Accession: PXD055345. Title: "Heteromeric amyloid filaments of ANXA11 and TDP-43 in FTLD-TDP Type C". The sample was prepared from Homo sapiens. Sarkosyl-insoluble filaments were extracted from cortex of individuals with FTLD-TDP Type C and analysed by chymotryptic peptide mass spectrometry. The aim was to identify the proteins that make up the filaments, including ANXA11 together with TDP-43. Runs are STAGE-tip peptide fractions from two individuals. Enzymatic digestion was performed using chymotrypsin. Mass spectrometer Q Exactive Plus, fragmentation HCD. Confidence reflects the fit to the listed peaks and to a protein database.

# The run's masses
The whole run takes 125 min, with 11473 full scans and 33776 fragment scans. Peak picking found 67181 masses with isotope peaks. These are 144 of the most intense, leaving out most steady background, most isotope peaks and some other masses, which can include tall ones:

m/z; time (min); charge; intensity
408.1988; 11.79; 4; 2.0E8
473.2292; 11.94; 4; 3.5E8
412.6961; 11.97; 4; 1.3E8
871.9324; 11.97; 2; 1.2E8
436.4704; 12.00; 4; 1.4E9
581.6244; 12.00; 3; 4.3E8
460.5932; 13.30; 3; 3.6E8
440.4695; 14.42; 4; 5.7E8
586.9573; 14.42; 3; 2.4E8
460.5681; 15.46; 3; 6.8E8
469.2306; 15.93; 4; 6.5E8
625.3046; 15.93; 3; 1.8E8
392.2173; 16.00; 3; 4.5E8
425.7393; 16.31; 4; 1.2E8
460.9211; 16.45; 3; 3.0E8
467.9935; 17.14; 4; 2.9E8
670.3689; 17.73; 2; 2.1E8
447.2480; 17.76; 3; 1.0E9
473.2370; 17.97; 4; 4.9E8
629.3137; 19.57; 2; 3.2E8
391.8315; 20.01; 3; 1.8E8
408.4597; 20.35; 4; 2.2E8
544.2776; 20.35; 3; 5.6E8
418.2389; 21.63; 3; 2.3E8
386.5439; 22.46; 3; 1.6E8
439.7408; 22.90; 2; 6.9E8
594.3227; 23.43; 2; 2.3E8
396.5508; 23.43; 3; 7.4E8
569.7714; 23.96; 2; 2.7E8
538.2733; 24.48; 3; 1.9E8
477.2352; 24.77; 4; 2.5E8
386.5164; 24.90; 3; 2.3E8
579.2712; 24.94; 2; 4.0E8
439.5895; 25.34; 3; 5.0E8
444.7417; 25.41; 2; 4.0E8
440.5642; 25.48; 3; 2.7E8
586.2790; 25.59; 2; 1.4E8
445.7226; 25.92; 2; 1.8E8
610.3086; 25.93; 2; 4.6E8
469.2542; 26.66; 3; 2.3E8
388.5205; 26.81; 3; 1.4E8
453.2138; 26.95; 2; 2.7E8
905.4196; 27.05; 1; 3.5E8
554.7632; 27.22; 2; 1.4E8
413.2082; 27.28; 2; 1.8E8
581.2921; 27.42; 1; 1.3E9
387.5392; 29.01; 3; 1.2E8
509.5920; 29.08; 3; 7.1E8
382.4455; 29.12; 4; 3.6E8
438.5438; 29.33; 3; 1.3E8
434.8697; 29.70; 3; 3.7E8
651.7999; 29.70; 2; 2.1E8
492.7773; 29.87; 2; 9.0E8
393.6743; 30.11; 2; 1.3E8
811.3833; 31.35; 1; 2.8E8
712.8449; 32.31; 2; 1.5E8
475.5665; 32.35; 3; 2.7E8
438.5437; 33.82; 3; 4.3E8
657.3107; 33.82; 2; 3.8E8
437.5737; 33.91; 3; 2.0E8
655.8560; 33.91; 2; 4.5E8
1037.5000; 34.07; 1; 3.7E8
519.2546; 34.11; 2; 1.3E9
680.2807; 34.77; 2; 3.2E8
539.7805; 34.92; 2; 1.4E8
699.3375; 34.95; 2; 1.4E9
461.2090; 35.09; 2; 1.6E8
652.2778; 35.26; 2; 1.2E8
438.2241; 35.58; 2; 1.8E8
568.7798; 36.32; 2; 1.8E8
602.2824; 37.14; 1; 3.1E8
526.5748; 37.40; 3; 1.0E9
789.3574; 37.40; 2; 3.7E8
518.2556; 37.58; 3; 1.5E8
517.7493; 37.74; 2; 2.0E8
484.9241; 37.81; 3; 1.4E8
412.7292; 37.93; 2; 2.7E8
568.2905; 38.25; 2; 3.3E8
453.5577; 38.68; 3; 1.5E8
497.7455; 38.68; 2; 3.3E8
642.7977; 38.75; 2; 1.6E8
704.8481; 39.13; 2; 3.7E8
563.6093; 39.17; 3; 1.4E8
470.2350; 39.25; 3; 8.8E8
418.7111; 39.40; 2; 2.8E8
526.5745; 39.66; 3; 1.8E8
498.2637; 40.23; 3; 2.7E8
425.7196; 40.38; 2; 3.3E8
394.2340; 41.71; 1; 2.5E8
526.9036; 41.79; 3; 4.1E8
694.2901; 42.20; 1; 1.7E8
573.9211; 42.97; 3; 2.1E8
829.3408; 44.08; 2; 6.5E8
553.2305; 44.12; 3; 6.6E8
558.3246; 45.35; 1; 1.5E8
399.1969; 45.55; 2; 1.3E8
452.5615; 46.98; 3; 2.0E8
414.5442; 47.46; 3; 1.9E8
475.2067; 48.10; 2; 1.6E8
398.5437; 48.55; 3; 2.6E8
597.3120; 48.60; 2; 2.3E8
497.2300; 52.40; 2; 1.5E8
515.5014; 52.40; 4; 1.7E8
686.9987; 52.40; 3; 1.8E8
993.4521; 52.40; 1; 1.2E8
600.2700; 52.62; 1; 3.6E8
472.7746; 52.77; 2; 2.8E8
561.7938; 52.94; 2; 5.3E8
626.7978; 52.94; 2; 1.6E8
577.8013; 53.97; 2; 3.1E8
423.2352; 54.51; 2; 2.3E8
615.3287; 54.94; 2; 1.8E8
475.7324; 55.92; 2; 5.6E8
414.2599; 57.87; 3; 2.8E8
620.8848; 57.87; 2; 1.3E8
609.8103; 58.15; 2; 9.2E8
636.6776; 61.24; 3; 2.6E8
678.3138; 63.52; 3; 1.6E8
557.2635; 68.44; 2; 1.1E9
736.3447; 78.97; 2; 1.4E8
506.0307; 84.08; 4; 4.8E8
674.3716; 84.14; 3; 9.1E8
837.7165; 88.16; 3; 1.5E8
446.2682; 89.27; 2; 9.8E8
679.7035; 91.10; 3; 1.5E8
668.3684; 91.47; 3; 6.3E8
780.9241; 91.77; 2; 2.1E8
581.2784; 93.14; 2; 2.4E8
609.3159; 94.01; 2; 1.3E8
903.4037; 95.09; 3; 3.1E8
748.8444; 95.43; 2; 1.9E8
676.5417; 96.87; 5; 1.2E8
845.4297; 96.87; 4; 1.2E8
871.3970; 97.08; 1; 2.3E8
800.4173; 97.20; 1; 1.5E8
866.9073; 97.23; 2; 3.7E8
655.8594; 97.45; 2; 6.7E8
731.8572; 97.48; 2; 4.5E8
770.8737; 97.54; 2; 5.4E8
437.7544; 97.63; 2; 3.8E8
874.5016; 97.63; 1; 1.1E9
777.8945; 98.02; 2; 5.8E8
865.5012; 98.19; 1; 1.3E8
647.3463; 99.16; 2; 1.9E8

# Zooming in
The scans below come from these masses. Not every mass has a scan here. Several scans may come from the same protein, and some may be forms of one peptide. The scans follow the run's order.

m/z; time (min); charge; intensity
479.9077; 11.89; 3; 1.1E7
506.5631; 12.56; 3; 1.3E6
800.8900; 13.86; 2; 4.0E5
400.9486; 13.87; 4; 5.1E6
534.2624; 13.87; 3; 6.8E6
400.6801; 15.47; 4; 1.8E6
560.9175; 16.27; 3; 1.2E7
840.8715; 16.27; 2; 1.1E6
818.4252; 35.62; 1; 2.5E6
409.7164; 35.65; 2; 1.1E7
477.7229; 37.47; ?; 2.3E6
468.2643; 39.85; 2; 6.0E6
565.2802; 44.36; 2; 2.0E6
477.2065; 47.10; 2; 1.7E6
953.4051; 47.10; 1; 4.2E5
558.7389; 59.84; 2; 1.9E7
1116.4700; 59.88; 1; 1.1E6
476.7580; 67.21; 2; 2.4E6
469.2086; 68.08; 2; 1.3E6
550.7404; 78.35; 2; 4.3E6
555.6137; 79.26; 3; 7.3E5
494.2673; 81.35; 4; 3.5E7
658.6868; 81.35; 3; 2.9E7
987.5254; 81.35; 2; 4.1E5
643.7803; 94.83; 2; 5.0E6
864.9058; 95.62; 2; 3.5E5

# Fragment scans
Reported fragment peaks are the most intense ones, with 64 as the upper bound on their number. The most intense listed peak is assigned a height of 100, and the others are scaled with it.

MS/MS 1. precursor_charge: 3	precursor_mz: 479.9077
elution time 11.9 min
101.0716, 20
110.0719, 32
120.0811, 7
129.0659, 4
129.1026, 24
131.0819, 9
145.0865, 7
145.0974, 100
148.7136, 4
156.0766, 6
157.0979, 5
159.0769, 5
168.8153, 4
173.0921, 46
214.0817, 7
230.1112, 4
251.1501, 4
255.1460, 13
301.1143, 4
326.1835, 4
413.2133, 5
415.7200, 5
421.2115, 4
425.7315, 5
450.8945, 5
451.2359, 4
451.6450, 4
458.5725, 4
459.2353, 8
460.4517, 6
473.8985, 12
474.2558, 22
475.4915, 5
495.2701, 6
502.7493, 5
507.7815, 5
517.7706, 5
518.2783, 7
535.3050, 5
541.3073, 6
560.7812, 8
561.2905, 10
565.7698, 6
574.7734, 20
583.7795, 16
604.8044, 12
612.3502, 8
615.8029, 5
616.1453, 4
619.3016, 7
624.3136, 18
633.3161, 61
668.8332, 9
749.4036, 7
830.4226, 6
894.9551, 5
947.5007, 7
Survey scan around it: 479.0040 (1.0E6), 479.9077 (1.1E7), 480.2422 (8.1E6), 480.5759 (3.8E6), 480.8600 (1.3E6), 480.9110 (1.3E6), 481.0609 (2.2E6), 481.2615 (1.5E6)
Suggested sequence: TAGSSSPTHAKSAHV
Conf.: very high
Alternatives: none
Fragment annotation: a2 145.0974, y13++ 633.3161, b2 173.0921, imm H 110.0719, y9++ 474.2558, int AG-CO 101.0716, y13-H2O++ 624.3136, b13-NH3++ 583.7795, y2 255.1460, p-H2O+++ 473.8985, y12++ 604.8044, y11++ 561.2905, y14++ 668.8332, int SA-CO 131.0819, y6 612.3502, y9 947.5007, y7 749.4036, y5 541.3073, y8++ 425.7315, y4 413.2133, int SA 159.0769, y10++ 517.7706, b3 230.1112, y3 326.1835, int AG 129.0659

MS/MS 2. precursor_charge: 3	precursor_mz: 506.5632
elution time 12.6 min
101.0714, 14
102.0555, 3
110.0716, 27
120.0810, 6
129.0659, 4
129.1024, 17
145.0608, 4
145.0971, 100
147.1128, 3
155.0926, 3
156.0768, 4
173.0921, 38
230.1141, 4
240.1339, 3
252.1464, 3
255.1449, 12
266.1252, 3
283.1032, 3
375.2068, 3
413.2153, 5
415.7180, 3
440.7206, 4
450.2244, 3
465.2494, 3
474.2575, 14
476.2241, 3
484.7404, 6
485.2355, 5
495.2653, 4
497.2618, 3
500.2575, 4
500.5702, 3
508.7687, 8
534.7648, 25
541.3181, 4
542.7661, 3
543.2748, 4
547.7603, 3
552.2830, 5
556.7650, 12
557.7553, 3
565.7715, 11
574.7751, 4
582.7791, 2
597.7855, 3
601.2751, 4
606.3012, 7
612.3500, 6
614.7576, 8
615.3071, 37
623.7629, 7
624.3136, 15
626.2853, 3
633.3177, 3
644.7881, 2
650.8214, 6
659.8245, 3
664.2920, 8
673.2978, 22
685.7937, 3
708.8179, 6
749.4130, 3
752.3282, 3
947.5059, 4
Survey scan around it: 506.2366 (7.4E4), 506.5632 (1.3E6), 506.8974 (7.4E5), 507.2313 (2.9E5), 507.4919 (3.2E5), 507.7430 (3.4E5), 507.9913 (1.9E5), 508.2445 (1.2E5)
Compared with scan 1, this peptide measures about 79.97 Da heavier. The peaks in common include scan 1's b2, b3, y2, y4, y6, y7, y9 and y9++. Moved by the same mass, divided by the ion's charge: that scan's y10++ to 557.7553, y11++ to 601.2751, y12++ to 644.7881, y13++ to 673.2978, y14++ to 708.8179.
Suggested sequence: TAGSSS[Phospho]PTHAKSAHV
Conf.: very high
Alternatives: none
Fragment annotation: a2 145.0971, b2 173.0921, imm H 110.0716, y13++ 673.2978, y13-H3PO4++ 624.3136, int AG-CO 101.0714, y9++ 474.2575, y2 255.1449, y10-H3PO4++ 508.7687, y13-H2O++ 664.2920, b13-NH3++ 623.7629, y6 612.3500, y14++ 708.8179, y11-H3PO4++ 552.2830, y4 413.2153, b3 230.1141, int GS 145.0608, int AG 129.0659, y9 947.5059, y11++ 601.2751, y7 749.4130, b12-H3PO4++ 547.7603, y9-H2O++ 465.2494, y7++ 375.2068, y14-H3PO4++ 659.8245, y10++ 557.7553, y12++ 644.7881

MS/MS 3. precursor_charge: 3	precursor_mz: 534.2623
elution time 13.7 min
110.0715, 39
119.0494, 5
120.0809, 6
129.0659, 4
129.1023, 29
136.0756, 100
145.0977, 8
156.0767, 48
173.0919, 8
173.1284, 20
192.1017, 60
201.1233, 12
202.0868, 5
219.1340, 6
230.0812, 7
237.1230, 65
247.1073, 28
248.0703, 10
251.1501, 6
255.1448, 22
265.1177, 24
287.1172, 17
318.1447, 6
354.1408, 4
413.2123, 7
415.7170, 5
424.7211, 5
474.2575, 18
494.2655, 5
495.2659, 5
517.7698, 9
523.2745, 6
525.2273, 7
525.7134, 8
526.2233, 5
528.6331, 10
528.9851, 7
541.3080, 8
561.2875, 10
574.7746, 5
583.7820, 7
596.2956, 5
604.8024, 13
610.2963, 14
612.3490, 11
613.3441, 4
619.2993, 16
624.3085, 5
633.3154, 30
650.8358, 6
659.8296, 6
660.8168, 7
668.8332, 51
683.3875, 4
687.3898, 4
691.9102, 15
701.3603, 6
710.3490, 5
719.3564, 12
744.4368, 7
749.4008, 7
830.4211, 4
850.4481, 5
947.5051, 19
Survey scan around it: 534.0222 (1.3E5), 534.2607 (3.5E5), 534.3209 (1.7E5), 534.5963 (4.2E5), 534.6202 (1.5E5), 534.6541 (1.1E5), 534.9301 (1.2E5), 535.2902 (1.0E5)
Relative to scan 1, the neutral mass is about 163.06 Da heavier. Recurring here: scan 1's y7, y9, y9++, y10++, y11++, y12++, y13++ and y14++.
Suggested sequence: YTAGSSSPTHAKSAHV
Conf.: very high
Alternatives: none
Fragment annotation: imm Y 136.0756, a2 237.1230, y14++ 668.8332, imm H 110.0715, y13++ 633.3154, b2-H2O 247.1073, b2 265.1177, y2 255.1448, y9 947.5051, y9++ 474.2575, y12++ 604.8024, y15++ 719.3564, y6 612.3490, y11++ 561.2875, y10++ 517.7698, y5 541.3080, int TA-CO 145.0977, int TA 173.0919, y7 749.4008, y4 413.2123, b3-H2O 318.1447, y14-H2O++ 659.8296, y12-NH3++ 596.2956, y13-H2O++ 624.3085, y8 850.4481, y15-H2O++ 710.3490, int AG 129.0659

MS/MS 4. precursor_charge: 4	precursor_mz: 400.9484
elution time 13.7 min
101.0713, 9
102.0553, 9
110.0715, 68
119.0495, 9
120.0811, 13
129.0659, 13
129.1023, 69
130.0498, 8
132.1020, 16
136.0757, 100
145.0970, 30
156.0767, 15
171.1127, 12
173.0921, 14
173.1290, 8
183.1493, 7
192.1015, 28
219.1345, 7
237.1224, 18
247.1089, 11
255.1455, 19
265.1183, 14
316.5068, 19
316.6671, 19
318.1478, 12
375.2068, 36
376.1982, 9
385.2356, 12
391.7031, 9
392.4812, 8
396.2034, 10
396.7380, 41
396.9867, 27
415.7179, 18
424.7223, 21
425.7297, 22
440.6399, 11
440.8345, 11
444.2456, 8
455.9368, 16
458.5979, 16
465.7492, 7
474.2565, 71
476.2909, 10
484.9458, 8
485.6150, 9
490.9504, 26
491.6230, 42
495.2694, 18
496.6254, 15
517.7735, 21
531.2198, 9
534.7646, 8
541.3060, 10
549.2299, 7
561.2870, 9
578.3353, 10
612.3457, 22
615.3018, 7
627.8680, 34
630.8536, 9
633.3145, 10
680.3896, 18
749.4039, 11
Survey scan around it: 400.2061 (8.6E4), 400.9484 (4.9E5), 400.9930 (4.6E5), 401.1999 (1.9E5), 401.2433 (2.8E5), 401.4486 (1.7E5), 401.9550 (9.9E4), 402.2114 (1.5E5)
Same neutral mass as scan 3, in a different charge state and at about the same time. Shared peaks include scan 3's y2, y5, y6, y7, y9++, y10++, y11++ and y13++.
Suggested sequence: YTAGSSSPTHAKSAHV
Conf.: very high
Alternatives: none
Fragment annotation: imm Y 136.0757, y9++ 474.2565, imm H 110.0715, y7++ 375.2068, int TA-CO 145.0970, y6 612.3457, y8++ 425.7297, y10++ 517.7735, y2 255.1455, y9+++ 316.5068, a2 237.1224, b2 265.1183, int TA 173.0921, int AG 129.0659, b3-H2O 318.1478, y7 749.4039, b2-H2O 247.1089, y13++ 633.3145, y5 541.3060, y11++ 561.2870, int AG-CO 101.0713, b6-H2O 549.2299

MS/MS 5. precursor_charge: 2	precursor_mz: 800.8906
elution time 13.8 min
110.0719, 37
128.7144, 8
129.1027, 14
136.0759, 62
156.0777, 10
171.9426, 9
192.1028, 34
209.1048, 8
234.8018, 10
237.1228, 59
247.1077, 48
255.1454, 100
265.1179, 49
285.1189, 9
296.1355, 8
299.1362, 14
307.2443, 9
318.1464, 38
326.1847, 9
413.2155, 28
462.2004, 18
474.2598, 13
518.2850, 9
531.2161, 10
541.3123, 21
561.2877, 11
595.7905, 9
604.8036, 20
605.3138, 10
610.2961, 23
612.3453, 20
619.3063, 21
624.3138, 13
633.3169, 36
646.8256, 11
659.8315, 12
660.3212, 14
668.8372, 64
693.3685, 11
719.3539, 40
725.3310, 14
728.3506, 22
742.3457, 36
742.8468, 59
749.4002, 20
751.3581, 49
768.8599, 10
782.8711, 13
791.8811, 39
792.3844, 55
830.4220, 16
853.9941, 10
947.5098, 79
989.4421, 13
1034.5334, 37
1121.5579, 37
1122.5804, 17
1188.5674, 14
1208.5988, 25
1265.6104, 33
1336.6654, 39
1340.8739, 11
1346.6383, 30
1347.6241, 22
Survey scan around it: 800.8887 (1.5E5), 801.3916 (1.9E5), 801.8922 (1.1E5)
The same neutral mass as scan 3, in a different charge state and at about the same time. Shared peaks include that scan's y7, y9, y9++, y11++, y12++, y13++, y14++ and y15++.
Suggested sequence: YTAGSSSPTHAKSAHV
Conf.: very high
Alternatives: none
Fragment annotation: y2 255.1454, y9 947.5098, y14++ 668.8372, imm Y 136.0759, a2 237.1228, b15++ isotope 742.8468, p-NH3++ 792.3844, b2 265.1179, b2-H2O 247.1077, y15++ 719.3539, y14 1336.6654, p-H2O++ 791.8811, b3-H2O 318.1464, y11 1121.5579, imm H 110.0719, y10 1034.5334, b15++ 742.3457, y13++ 633.3169, y13 1265.6104, b14 1346.6383, y4 413.2155, y12 1208.5988, y5 541.3123, y6 612.3453, y7 749.4002, y12++ 604.8036, b5-H2O 462.2004, b12 1188.5674, y14-NH3++ 660.3212, y13-H2O++ 624.3138, y9++ 474.2598, b10 989.4421, y14-H2O++ 659.8315, y11++ 561.2877, y12-H2O++ 595.7905, y3 326.1847, int SAH 296.1355, int HA 209.1048

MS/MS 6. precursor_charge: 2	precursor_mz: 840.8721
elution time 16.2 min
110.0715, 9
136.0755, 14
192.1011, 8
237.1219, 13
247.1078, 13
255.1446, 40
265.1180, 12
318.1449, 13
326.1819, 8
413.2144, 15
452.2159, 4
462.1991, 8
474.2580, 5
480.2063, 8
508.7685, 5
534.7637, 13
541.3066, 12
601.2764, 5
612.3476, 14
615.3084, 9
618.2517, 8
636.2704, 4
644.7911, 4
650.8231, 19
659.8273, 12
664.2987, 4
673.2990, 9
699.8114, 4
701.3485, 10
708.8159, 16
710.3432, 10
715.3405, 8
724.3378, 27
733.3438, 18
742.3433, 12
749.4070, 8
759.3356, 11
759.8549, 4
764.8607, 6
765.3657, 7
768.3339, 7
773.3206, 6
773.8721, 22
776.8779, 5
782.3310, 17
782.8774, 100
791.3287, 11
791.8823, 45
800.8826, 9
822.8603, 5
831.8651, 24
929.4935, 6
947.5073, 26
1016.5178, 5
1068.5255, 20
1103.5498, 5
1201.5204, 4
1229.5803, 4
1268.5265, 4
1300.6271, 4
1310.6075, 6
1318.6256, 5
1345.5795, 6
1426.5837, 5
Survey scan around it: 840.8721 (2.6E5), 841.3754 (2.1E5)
Relative to scan 5, this peptide measures about 79.96 Da heavier. The peaks in common include scan 5's y2, y3, y4, y5, y6, y7, y9 and y9++. Shifted by that mass, divided by the ion's charge: that scan's b12 to 1268.5265, b14 to 1426.5837, b15++ to 782.3310, y11 to 1201.5204, y11++ to 601.2764.
Suggested sequence: YTAGSSS[Phospho]PTHAKSAHV
Conf.: very high
Alternatives: none
Fragment annotation: p-H3PO4++ 791.8823, y2 255.1446, y9 947.5073, p-H2O++ 831.8651, b15-H3PO4++ 733.3438, b15++ 782.3310, y14++ 708.8159, y4 413.2144, imm Y 136.0755, y6 612.3476, b2-H2O 247.1078, b3-H2O 318.1449, a2 237.1219, b2 265.1180, y14-H3PO4++ 659.8273, y5 541.3066, y15++ 759.3356, y15-H3PO4++ 710.3432, imm H 110.0715, y13++ 673.2990, y3 326.1819, b5 480.2063, y7 749.4070, b5-H2O 462.1991, b15-H2O++ 773.3206, y9-H2O 929.4935, y13 1345.5795, y10-H3PO4++ 508.7685, y11-H3PO4 1103.5498, y11++ 601.2764, y10-H3PO4 1016.5178, b14 1426.5837, y9++ 474.2580, y14-H3PO4 1318.6256, y14-H2O++ 699.8114, y12++ 644.7911, y13-H2O++ 664.2987, b12 1268.5265, a5 452.2159, y11 1201.5204, b7-H3PO4 636.2704

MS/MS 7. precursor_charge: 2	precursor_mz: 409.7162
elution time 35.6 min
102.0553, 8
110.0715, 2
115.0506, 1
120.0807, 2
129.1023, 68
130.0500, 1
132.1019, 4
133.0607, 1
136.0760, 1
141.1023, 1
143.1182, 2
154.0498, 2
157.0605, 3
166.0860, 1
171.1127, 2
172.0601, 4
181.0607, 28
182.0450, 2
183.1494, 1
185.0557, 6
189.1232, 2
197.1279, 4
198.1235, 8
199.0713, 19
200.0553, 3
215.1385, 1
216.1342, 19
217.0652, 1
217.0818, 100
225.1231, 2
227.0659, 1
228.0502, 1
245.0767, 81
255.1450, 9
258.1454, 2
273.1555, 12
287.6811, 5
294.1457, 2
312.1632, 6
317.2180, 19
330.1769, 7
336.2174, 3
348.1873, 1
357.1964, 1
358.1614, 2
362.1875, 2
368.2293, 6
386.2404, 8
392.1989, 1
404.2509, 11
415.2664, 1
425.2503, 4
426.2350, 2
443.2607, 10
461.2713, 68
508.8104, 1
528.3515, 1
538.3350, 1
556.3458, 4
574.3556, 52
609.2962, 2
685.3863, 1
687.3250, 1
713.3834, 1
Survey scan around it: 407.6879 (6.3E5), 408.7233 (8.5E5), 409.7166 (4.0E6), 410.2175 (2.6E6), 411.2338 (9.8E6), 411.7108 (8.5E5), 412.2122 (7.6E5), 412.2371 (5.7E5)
Suggested sequence: DELGSKGL
Conf.: very high
Alternatives: none
Fragment annotation: a2 217.0818, b2 245.0767, y5 461.2713, y6 574.3556, y3 317.2180, int SK 216.1342, int GSK 273.1555, y4 404.2509, y5-H2O 443.2607, int GSK-H2O 255.1450, y4-H2O 386.2404, imm E 102.0553, int SK-H2O 198.1235, int GSKG 330.1769, y6++ 287.6811, y1 132.1019, y6-H2O 556.3458, y2 189.1232, y2-H2O 171.1127, int LGS 258.1454, b3 358.1614, b2-H2O 227.0659, b7 687.3250, y7-H2O 685.3863

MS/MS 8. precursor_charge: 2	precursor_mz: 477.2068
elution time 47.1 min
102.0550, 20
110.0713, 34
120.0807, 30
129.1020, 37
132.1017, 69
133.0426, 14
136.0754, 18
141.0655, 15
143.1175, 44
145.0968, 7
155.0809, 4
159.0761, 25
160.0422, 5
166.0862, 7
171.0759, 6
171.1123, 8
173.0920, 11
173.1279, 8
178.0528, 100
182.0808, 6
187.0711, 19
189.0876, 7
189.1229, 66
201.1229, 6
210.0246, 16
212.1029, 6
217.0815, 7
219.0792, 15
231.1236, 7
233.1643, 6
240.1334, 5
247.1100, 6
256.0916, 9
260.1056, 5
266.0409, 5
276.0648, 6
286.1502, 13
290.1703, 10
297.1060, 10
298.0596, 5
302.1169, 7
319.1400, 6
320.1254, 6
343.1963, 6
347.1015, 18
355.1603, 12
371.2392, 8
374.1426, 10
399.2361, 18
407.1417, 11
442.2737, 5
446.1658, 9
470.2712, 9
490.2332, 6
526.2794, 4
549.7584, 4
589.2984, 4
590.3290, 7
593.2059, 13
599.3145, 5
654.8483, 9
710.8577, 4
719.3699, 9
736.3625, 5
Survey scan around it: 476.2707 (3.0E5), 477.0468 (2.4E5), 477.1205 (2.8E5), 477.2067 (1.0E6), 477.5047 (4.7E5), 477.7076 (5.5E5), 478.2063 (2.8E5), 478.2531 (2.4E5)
Suggested sequence: ADC[Carbamidomethyl]VM[Oxidation]ATGL
Conf.: very high
Alternatives: none
Fragment annotation: y1 132.1017, y2 189.1229, a2 159.0761, b2 187.0711, b3 347.1015, imm C(cam) 133.0426, b5 593.2059, int C[Carbamidomethyl]VM[Oxidation] 407.1417, y3 290.1703, b4 446.1658, y2-H2O 171.1123, int M[Oxidation]AT-H2O 302.1169, y4-H2O 343.1963, int M[Oxidation]AT 320.1254, y5-H2O 490.2332, y6-H2O 589.2984

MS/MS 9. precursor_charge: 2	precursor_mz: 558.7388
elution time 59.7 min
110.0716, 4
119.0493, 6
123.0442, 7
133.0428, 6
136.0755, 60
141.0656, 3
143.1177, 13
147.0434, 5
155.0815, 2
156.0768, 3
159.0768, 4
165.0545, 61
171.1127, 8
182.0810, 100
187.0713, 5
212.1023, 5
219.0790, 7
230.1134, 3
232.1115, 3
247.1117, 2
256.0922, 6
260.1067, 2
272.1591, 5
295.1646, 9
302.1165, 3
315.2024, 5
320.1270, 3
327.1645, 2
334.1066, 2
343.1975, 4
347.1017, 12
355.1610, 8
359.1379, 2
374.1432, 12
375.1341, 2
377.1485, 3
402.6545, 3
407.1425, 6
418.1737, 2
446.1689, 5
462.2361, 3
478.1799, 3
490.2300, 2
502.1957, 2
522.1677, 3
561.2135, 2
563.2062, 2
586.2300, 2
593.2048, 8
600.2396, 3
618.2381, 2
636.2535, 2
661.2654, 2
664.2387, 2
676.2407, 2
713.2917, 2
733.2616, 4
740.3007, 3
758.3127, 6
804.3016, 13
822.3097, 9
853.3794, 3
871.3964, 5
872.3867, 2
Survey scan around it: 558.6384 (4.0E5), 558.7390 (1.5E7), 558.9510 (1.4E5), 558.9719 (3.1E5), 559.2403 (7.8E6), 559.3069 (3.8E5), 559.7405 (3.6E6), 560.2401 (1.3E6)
Compared with scan 8, this peptide measures about 163.06 Da heavier. Recurring here: scan 8's b2, b3, b4 and b5. Moved by the same mass: scan 8's y1 to 295.1646 (y2 here).
Suggested sequence: ADC[Carbamidomethyl]VM[Oxidation]ATGLY
Conf.: very high
Alternatives: none
Fragment annotation: y1 182.0810, imm Y 136.0755, b8-H2O 804.3016, int GL-CO 143.1177, b3 347.1017, b8 822.3097, y2 295.1646, b5 593.2048, int GL 171.1127, int M[Oxidation]A 219.0790, b8-CH4SO 758.3127, imm C(cam) 133.0428, int C[Carbamidomethyl]VM[Oxidation] 407.1425, int ATG-H2O 212.1023, b2 187.0713, b9-CH4SO 871.3964, b4 446.1689, int TGL 272.1591, a2 159.0768, int ATGL 343.1975, int M[Oxidation]AT 320.1270, int ATG 230.1134, int C[Carbamidomethyl]VM[Oxidation]A 478.1799, int DC[Carbamidomethyl]VM[Oxidation] 522.1677, int M[Oxidation]AT-H2O 302.1165, int C[Carbamidomethyl]V-CO 232.1115, int M[Oxidation]ATG 377.1485, b6-CH4SO 600.2396, int C[Carbamidomethyl]V 260.1067, int DC[Carbamidomethyl]V 375.1341, int VM[Oxidation] 247.1117, b6 664.2387, a4 418.1737

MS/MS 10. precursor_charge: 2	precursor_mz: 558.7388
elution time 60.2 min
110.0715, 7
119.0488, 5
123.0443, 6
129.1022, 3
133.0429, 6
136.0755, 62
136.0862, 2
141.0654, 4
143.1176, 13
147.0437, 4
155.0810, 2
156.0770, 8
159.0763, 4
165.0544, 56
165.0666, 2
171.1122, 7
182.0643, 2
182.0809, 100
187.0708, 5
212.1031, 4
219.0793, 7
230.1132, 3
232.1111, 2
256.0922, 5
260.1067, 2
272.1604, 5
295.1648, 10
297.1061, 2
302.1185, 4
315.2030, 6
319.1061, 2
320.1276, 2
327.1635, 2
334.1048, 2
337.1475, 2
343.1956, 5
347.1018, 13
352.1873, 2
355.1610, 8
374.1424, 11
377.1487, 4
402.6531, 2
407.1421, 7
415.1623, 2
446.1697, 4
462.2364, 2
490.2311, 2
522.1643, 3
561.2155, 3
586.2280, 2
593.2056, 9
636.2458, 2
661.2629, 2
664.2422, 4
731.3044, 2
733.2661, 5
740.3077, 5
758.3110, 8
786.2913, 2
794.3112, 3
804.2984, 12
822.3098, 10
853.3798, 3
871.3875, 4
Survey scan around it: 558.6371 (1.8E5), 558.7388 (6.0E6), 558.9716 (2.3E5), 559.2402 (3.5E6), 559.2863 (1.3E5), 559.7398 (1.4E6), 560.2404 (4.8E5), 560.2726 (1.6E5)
The same precursor as scan 9. Recurring here: scan 9's b2, b3, b4, b5, b6, b8, y1 and y2.
Suggested sequence: ADC[Carbamidomethyl]VM[Oxidation]ATGLY
Conf.: very high
Alternatives: none
Fragment annotation: y1 182.0809, imm Y 136.0755, int GL-CO 143.1176, b3 347.1018, b8-H2O 804.2984, y2 295.1648, b8 822.3098, b5 593.2056, b8-CH4SO 758.3110, int GL 171.1122, int C[Carbamidomethyl]VM[Oxidation] 407.1421, int M[Oxidation]A 219.0793, imm C(cam) 133.0429, b2 187.0708, int TGL 272.1604, int ATGL 343.1956, a2 159.0763, b4 446.1697, int M[Oxidation]AT-H2O 302.1185, int ATG-H2O 212.1031, b6 664.2422, int M[Oxidation]ATG 377.1487, int DC[Carbamidomethyl]VM[Oxidation] 522.1643, a8 794.3112, int ATG 230.1132, a3 319.1061, int C[Carbamidomethyl]V 260.1067, int M[Oxidation]AT 320.1276, y3 352.1873, int C[Carbamidomethyl]V-CO 232.1111, a6 636.2458

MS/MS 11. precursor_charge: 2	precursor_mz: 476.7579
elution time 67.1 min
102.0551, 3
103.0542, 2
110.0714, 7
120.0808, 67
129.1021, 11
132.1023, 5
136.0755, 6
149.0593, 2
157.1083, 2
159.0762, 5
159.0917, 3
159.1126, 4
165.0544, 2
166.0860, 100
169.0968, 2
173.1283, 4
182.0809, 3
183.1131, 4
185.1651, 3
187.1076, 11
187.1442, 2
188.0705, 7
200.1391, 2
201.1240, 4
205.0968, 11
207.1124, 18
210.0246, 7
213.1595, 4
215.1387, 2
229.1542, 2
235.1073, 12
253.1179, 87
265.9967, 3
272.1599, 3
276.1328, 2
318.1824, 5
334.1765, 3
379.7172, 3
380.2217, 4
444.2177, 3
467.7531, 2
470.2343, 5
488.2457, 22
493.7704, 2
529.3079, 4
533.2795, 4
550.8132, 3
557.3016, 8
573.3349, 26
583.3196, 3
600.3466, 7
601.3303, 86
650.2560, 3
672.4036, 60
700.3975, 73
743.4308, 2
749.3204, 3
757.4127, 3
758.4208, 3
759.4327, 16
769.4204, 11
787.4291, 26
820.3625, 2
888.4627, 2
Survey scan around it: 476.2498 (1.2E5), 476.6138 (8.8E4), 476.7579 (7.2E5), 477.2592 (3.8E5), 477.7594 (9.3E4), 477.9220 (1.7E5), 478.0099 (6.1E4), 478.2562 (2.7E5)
Suggested sequence: RETTIVSF
Conf.: very high
Alternatives: none
Fragment annotation: y1 166.0860, y2 253.1179, b5 601.3303, b6 700.3975, imm F 120.0808, a6 672.4036, a5 573.3349, b7 787.4291, b4 488.2457, a7 759.4327, y2-H2O 235.1073, b7-H2O 769.4204, int VS 187.1076, b4-H2O 470.2343, int IV 213.1595, int VS-CO 159.1126, int IV-CO 185.1651, y3-H2O 334.1765, b5-H2O 583.3196, imm E 102.0551, int TI 215.1387, p-H2O++ 467.7531, int TI-CO 187.1442, int VS-H2O 169.0968

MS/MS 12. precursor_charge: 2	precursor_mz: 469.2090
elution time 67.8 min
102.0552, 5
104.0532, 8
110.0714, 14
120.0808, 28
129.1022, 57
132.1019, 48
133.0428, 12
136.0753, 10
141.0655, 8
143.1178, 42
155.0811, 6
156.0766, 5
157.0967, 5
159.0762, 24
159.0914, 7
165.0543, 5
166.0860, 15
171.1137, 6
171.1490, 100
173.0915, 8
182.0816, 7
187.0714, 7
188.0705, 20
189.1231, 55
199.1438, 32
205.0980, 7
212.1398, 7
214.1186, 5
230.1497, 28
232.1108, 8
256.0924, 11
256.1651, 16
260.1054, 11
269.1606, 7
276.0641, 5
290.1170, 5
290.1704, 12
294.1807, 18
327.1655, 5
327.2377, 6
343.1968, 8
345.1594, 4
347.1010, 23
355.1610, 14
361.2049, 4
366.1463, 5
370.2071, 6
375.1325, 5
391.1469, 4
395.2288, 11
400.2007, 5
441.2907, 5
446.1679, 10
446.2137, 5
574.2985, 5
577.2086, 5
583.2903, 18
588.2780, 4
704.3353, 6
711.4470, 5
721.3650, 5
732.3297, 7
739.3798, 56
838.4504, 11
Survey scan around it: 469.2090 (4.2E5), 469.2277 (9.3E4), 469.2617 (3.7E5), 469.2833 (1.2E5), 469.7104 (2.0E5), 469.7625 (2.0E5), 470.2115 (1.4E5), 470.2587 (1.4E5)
Against scan 8, this peptide measures about 16.00 Da lighter. The peaks in common include scan 8's b2, b3, b4, y1, y2 and y3. Shifted by that mass: scan 8's b5 to 577.2086.
Suggested sequence: ADC[Carbamidomethyl]VMATGL
Conf.: very high
Alternatives: none
Fragment annotation: y2 189.1231, y1 132.1019, a2 159.0762, b3 347.1010, imm C(cam) 133.0428, y3 290.1704, b4 446.1679, imm M 104.0532, y4-H2O 343.1968, b2 187.0714, y2-H2O 171.1137, b5 577.2086, int DC[Carbamidomethyl]V 375.1325, int C[Carbamidomethyl]VM 391.1469, y4 361.2049
Likely interfering peptide: VVGVGMTKF, charge 2, m/z 469.26; its peaks: y1 166.0860, b2 199.1438, b3 256.1651, y2 294.1807, y3 395.2288, y5 583.2903, y7 739.3798, y8 838.4504

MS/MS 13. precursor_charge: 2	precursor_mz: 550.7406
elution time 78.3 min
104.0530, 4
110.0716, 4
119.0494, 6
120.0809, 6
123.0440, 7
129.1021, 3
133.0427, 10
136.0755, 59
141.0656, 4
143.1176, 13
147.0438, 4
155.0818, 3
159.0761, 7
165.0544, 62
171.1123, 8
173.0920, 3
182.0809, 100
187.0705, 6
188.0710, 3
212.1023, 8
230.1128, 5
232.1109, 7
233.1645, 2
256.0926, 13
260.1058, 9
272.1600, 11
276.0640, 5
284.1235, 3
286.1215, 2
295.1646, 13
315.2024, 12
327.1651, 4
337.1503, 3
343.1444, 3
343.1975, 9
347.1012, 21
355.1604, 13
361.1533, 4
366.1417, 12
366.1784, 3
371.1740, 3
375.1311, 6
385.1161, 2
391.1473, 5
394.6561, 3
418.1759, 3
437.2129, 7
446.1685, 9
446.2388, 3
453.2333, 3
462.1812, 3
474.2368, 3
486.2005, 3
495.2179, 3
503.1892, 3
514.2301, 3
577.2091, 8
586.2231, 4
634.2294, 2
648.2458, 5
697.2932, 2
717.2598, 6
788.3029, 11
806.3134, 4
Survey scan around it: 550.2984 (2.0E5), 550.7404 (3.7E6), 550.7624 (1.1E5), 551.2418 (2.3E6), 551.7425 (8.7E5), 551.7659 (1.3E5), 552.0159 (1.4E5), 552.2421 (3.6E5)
Compared with scan 9, this peptide measures about 16.00 Da lighter. Shared peaks include scan 9's b2, b3, b4, y1 and y2. Moved by the same mass: scan 9's b5 to 577.2091, b6 to 648.2458, b8 to 806.3134.
Suggested sequence: ADC[Carbamidomethyl]VMATGLY
Conf.: very high
Alternatives: none
Fragment annotation: y1 182.0809, imm Y 136.0755, b3 347.1012, y2 295.1646, int GL-CO 143.1176, int TGL 272.1600, b8-H2O 788.3029, imm C(cam) 133.0427, b4 446.1685, int C[Carbamidomethyl]V 260.1058, int ATGL 343.1975, int ATG-H2O 212.1023, b5 577.2091, int GL 171.1123, int C[Carbamidomethyl]V-CO 232.1109, a2 159.0761, int DC[Carbamidomethyl]V 375.1311, b2 187.0705, int DC[Carbamidomethyl] 276.0640, int C[Carbamidomethyl]VM 391.1473, int ATG 230.1128, b6 648.2458, b8 806.3134, imm M 104.0530, int MATG 361.1533, y4 453.2333, int AT-H2O 155.0818, int C[Carbamidomethyl]VMA 462.1812, int AT 173.0920, a4 418.1759

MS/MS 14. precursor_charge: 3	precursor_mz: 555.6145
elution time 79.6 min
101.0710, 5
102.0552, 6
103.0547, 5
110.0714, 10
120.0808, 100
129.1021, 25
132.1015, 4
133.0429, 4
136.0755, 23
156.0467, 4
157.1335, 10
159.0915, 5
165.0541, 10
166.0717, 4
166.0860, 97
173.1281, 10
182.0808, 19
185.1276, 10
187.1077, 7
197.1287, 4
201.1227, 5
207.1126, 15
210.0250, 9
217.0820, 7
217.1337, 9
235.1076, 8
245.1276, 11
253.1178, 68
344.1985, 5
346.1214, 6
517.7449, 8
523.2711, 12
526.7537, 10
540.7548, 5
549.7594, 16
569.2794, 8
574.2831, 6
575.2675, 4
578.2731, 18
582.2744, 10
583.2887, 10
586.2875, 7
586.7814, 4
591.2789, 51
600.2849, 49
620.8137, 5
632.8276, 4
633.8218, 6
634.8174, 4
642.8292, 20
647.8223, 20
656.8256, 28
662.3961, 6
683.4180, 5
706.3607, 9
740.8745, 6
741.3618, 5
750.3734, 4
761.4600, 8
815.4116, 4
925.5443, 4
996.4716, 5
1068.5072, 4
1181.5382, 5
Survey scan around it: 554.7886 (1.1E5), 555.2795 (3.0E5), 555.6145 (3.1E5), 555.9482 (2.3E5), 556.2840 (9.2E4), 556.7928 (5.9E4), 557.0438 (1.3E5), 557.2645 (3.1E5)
Suggested sequence: FPVC[Carbamidomethyl]AHRETTIVSF at M+1
Conf.: very high
Alternatives: none
Fragment annotation: imm F 120.0808, y1 166.0860, y2 253.1178, b10-H2O++ 591.2789, b10++ 600.2849, b11++ 656.8256, b11-H2O++ 647.8223, b9++ 549.7594, b2 245.1276, imm H 110.0714, a2 217.1337, b12++ 706.3607, y2-H2O 235.1076, int VS 187.1077, b13-H2O++ 740.8745, imm E 102.0552, b9-H2O++ 540.7548, b13-NH3++ 741.3618, b3 344.1985, y13-NH3++ 750.3734, int PV 197.1287, b5 575.2675, imm C(cam) 133.0429

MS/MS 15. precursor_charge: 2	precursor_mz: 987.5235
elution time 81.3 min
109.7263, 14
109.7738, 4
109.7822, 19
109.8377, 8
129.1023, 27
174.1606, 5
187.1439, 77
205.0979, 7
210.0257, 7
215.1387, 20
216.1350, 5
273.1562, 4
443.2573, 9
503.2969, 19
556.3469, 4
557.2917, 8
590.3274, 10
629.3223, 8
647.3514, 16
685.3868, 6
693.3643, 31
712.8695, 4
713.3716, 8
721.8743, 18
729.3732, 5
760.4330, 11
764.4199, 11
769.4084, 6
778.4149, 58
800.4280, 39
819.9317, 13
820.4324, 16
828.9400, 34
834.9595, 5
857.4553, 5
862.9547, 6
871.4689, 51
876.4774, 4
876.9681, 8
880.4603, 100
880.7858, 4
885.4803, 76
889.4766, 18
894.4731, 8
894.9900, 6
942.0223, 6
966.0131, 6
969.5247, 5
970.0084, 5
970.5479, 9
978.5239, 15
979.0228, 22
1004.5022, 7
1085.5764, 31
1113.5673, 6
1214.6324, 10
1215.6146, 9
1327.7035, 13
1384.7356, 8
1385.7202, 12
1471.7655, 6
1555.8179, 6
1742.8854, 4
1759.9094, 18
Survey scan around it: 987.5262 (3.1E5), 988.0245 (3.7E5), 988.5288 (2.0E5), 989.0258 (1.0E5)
Suggested sequence: TIPTC[Carbamidomethyl]RKLDELGSKGLW
Conf.: very high
Alternatives: none
Fragment annotation: y15++ 880.4603, a2 187.1439, b16++ 885.4803, y8-H2O 871.4689, b14++ 800.4280, b15++ 828.9400, b9 1085.5764, p-H2O++ isotope 979.0228, b2 215.1387, y4 503.2969, y15 1759.9094, y8 889.4766, y6 647.3514, b15-NH3++ 820.4324, p-H2O++ 978.5239, b15-H2O++ 819.9317, b11 1327.7035, y7 760.4330, y5 590.3274, b8 970.5479, b12 1384.7356, b16-NH3++ 876.9681, y9 1004.5022, y1 205.0979, b13 1471.7655, b6 729.3732, int SK 216.1350, b16-H2O++ 876.4774, int GSK 273.1562, y15-NH3 1742.8854

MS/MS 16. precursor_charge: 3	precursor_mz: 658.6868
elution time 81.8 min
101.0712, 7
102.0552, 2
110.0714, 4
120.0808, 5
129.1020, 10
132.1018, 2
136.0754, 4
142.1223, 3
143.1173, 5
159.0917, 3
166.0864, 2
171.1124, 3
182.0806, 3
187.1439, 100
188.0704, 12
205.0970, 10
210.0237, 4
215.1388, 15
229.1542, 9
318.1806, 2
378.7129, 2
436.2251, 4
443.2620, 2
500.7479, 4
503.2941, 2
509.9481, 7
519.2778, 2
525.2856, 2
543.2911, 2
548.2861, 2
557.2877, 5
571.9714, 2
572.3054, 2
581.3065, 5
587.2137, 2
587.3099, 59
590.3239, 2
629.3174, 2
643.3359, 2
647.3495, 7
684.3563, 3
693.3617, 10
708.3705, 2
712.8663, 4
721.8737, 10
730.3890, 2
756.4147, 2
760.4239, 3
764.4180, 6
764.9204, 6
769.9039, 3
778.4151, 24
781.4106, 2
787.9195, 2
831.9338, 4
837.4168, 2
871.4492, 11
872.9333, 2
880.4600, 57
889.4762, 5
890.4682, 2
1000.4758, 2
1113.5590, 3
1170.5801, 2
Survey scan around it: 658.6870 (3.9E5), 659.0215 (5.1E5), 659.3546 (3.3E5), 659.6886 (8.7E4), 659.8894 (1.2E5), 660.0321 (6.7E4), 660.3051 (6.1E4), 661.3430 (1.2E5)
Same neutral mass as scan 15, at another charge and at about the same time. The peaks in common include scan 15's b2, y1, y4, y5, y6, y8 and y15++.
Suggested sequence: TIPTC[Carbamidomethyl]RKLDELGSKGLW
Conf.: very high
Alternatives: none
Fragment annotation: a2 187.1439, y15+++ 587.3099, y15++ 880.4600, b2 215.1388, y15-H2O++ 871.4492, y1 205.0970, y6 647.3495, int LG-CO 143.1173, y8 889.4762, y14++ 831.9338, imm W 159.0917, int LG 171.1124, b12-NH3++ 684.3563, y4 503.2941, b9++ 543.2911, y5 590.3239, y13++ 781.4106, y2 318.1806, int PTC[Carbamidomethyl]RK 643.3359, int PTC[Carbamidomethyl]RKL 756.4147, imm E 102.0552

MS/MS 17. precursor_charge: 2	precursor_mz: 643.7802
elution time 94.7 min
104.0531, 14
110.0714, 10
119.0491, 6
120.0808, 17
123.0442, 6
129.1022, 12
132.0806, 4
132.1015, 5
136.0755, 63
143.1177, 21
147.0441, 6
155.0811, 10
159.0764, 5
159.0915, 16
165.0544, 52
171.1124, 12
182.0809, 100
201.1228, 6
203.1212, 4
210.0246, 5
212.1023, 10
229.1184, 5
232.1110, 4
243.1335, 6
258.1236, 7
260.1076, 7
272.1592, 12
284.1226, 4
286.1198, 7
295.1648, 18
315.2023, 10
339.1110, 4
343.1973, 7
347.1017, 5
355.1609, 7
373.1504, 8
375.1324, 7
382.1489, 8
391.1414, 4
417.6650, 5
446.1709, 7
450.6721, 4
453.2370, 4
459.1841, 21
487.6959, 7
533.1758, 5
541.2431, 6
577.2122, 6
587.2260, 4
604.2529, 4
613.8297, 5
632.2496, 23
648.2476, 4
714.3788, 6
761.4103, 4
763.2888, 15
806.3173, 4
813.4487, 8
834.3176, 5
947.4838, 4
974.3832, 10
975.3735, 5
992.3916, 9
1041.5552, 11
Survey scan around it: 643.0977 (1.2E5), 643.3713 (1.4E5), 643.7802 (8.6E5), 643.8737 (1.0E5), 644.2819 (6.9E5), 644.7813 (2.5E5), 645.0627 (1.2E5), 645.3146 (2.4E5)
Compared with scan 13, the neutral mass is about 186.08 Da heavier. Shared peaks include that scan's y1, y2 and y4. Moved by the same mass: scan 13's b2 to 373.1504 (b3 here), b3 to 533.1758 (b4 here), b4 to 632.2496 (b5 here), b5 to 763.2888 (b6 here), b8 to 992.3916 (b9 here).
Suggested sequence: WADC[Carbamidomethyl]VMATGLY
Conf.: very high
Alternatives: none
Fragment annotation: y1 182.0809, imm Y 136.0755, b5 632.2496, int GL-CO 143.1177, y2 295.1648, imm W 159.0915, b6 763.2888, imm M 104.0531, int TGL 272.1592, int GL 171.1124, b9-H2O 974.3832, b9 992.3916, b3 373.1504, b2 258.1236, int ATGL 343.1973, int C[Carbamidomethyl]V 260.1076, int ADC[Carbamidomethyl]V 446.1709, int DC[Carbamidomethyl]V 375.1324, int ADC[Carbamidomethyl] 347.1017, int TG 159.0764, b4 533.1758, y4 453.2370, int C[Carbamidomethyl]V-CO 232.1110, a5 604.2529

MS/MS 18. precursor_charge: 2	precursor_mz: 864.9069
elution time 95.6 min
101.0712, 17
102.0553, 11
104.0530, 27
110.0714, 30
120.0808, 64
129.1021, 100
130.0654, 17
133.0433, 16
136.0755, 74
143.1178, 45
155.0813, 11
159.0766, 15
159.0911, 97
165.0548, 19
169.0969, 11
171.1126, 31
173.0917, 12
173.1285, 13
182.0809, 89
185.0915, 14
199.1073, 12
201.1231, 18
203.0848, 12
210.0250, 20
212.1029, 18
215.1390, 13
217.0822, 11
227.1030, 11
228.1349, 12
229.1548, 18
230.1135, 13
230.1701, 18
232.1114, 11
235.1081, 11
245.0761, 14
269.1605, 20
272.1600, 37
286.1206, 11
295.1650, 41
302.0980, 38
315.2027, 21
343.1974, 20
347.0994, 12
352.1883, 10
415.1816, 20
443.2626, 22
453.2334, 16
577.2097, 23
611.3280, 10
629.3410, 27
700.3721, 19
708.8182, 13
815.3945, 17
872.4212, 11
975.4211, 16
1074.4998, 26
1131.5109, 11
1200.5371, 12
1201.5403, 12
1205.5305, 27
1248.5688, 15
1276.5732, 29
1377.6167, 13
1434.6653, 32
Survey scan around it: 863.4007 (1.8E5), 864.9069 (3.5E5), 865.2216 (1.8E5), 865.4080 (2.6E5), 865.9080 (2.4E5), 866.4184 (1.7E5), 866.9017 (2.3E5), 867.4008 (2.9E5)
Compared with scan 17, the neutral mass is about 442.25 Da heavier. The peaks in common include that scan's y1, y2 and y4. Moved by the same mass: scan 17's b2 to 700.3721 (b7 here), b3 to 815.3945 (b8 here), b4 to 975.4211 (b9 here), b5 to 1074.4998 (b10 here), b6 to 1205.5305 (b11 here).
Suggested sequence: GSKGLWADC[Carbamidomethyl]VMATGLY
Conf.: very high
Alternatives: none
Fragment annotation: imm W 159.0911, y1 182.0809, imm Y 136.0755, int GL-CO 143.1178, y2 295.1650, int TGL 272.1600, b14 1434.6653, int GL 171.1126, b12 1276.5732, imm M 104.0530, b6 629.3410, b11 1205.5305, b10 1074.4998, b5 443.2626, int ATGL 343.1974, b7 700.3721, int ATG-H2O 212.1029, b8 815.3945, b9 975.4211, y4 453.2334, imm C(cam) 133.0433, int TG 159.0766, int ATG 230.1135, b14-H2O++ 708.8182, b13 1377.6167, int ADC[Carbamidomethyl] 347.0994, int AT 173.0917, int MA 203.0848, int AT-H2O 155.0813, b6-H2O 611.3280, y3 352.1883

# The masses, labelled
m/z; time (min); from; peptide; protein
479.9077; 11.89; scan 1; TAGSSSPTHAKSAHV; CLDN11
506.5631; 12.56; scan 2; TAGSSS[Phospho]PTHAKSAHV; CLDN11
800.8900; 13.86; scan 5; YTAGSSSPTHAKSAHV; CLDN11
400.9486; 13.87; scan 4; YTAGSSSPTHAKSAHV; CLDN11
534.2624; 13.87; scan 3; YTAGSSSPTHAKSAHV; CLDN11
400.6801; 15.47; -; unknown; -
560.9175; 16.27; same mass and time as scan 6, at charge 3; YTAGSSS[Phospho]PTHAKSAHV; CLDN11
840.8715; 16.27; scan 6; YTAGSSS[Phospho]PTHAKSAHV; CLDN11
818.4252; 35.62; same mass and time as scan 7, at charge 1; DELGSKGL; CLDN11
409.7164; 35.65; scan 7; DELGSKGL; CLDN11
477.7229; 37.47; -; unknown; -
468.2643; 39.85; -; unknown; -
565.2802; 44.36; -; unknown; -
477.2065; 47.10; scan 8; ADC[Carbamidomethyl]VM[Oxidation]ATGL; CLDN11
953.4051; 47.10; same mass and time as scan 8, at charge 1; ADC[Carbamidomethyl]VM[Oxidation]ATGL; CLDN11
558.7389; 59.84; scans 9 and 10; ADC[Carbamidomethyl]VM[Oxidation]ATGLY; CLDN11
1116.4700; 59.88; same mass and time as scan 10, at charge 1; ADC[Carbamidomethyl]VM[Oxidation]ATGLY; CLDN11
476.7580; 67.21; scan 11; RETTIVSF; CLDN11
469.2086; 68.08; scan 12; ADC[Carbamidomethyl]VMATGL; CLDN11
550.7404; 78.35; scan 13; ADC[Carbamidomethyl]VMATGLY; CLDN11
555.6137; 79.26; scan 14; FPVC[Carbamidomethyl]AHRETTIVSF at M+1; CLDN11
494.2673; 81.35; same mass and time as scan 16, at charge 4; TIPTC[Carbamidomethyl]RKLDELGSKGLW; CLDN11
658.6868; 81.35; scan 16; TIPTC[Carbamidomethyl]RKLDELGSKGLW; CLDN11
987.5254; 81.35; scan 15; TIPTC[Carbamidomethyl]RKLDELGSKGLW; CLDN11
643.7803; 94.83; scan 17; WADC[Carbamidomethyl]VMATGLY; CLDN11
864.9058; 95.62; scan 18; GSKGLWADC[Carbamidomethyl]VMATGLY; CLDN11

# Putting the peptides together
- Scans 1, 2, 3, 4, 5, 6, 7, 8, 9, 10, 11, 12, 13, 14, 15, 16, 17 and 18: 10 peptides of Claudin-11 (CLDN11, O75508). These scans cover residues 37-63, 141-154 and 192-207 of its 207 residues.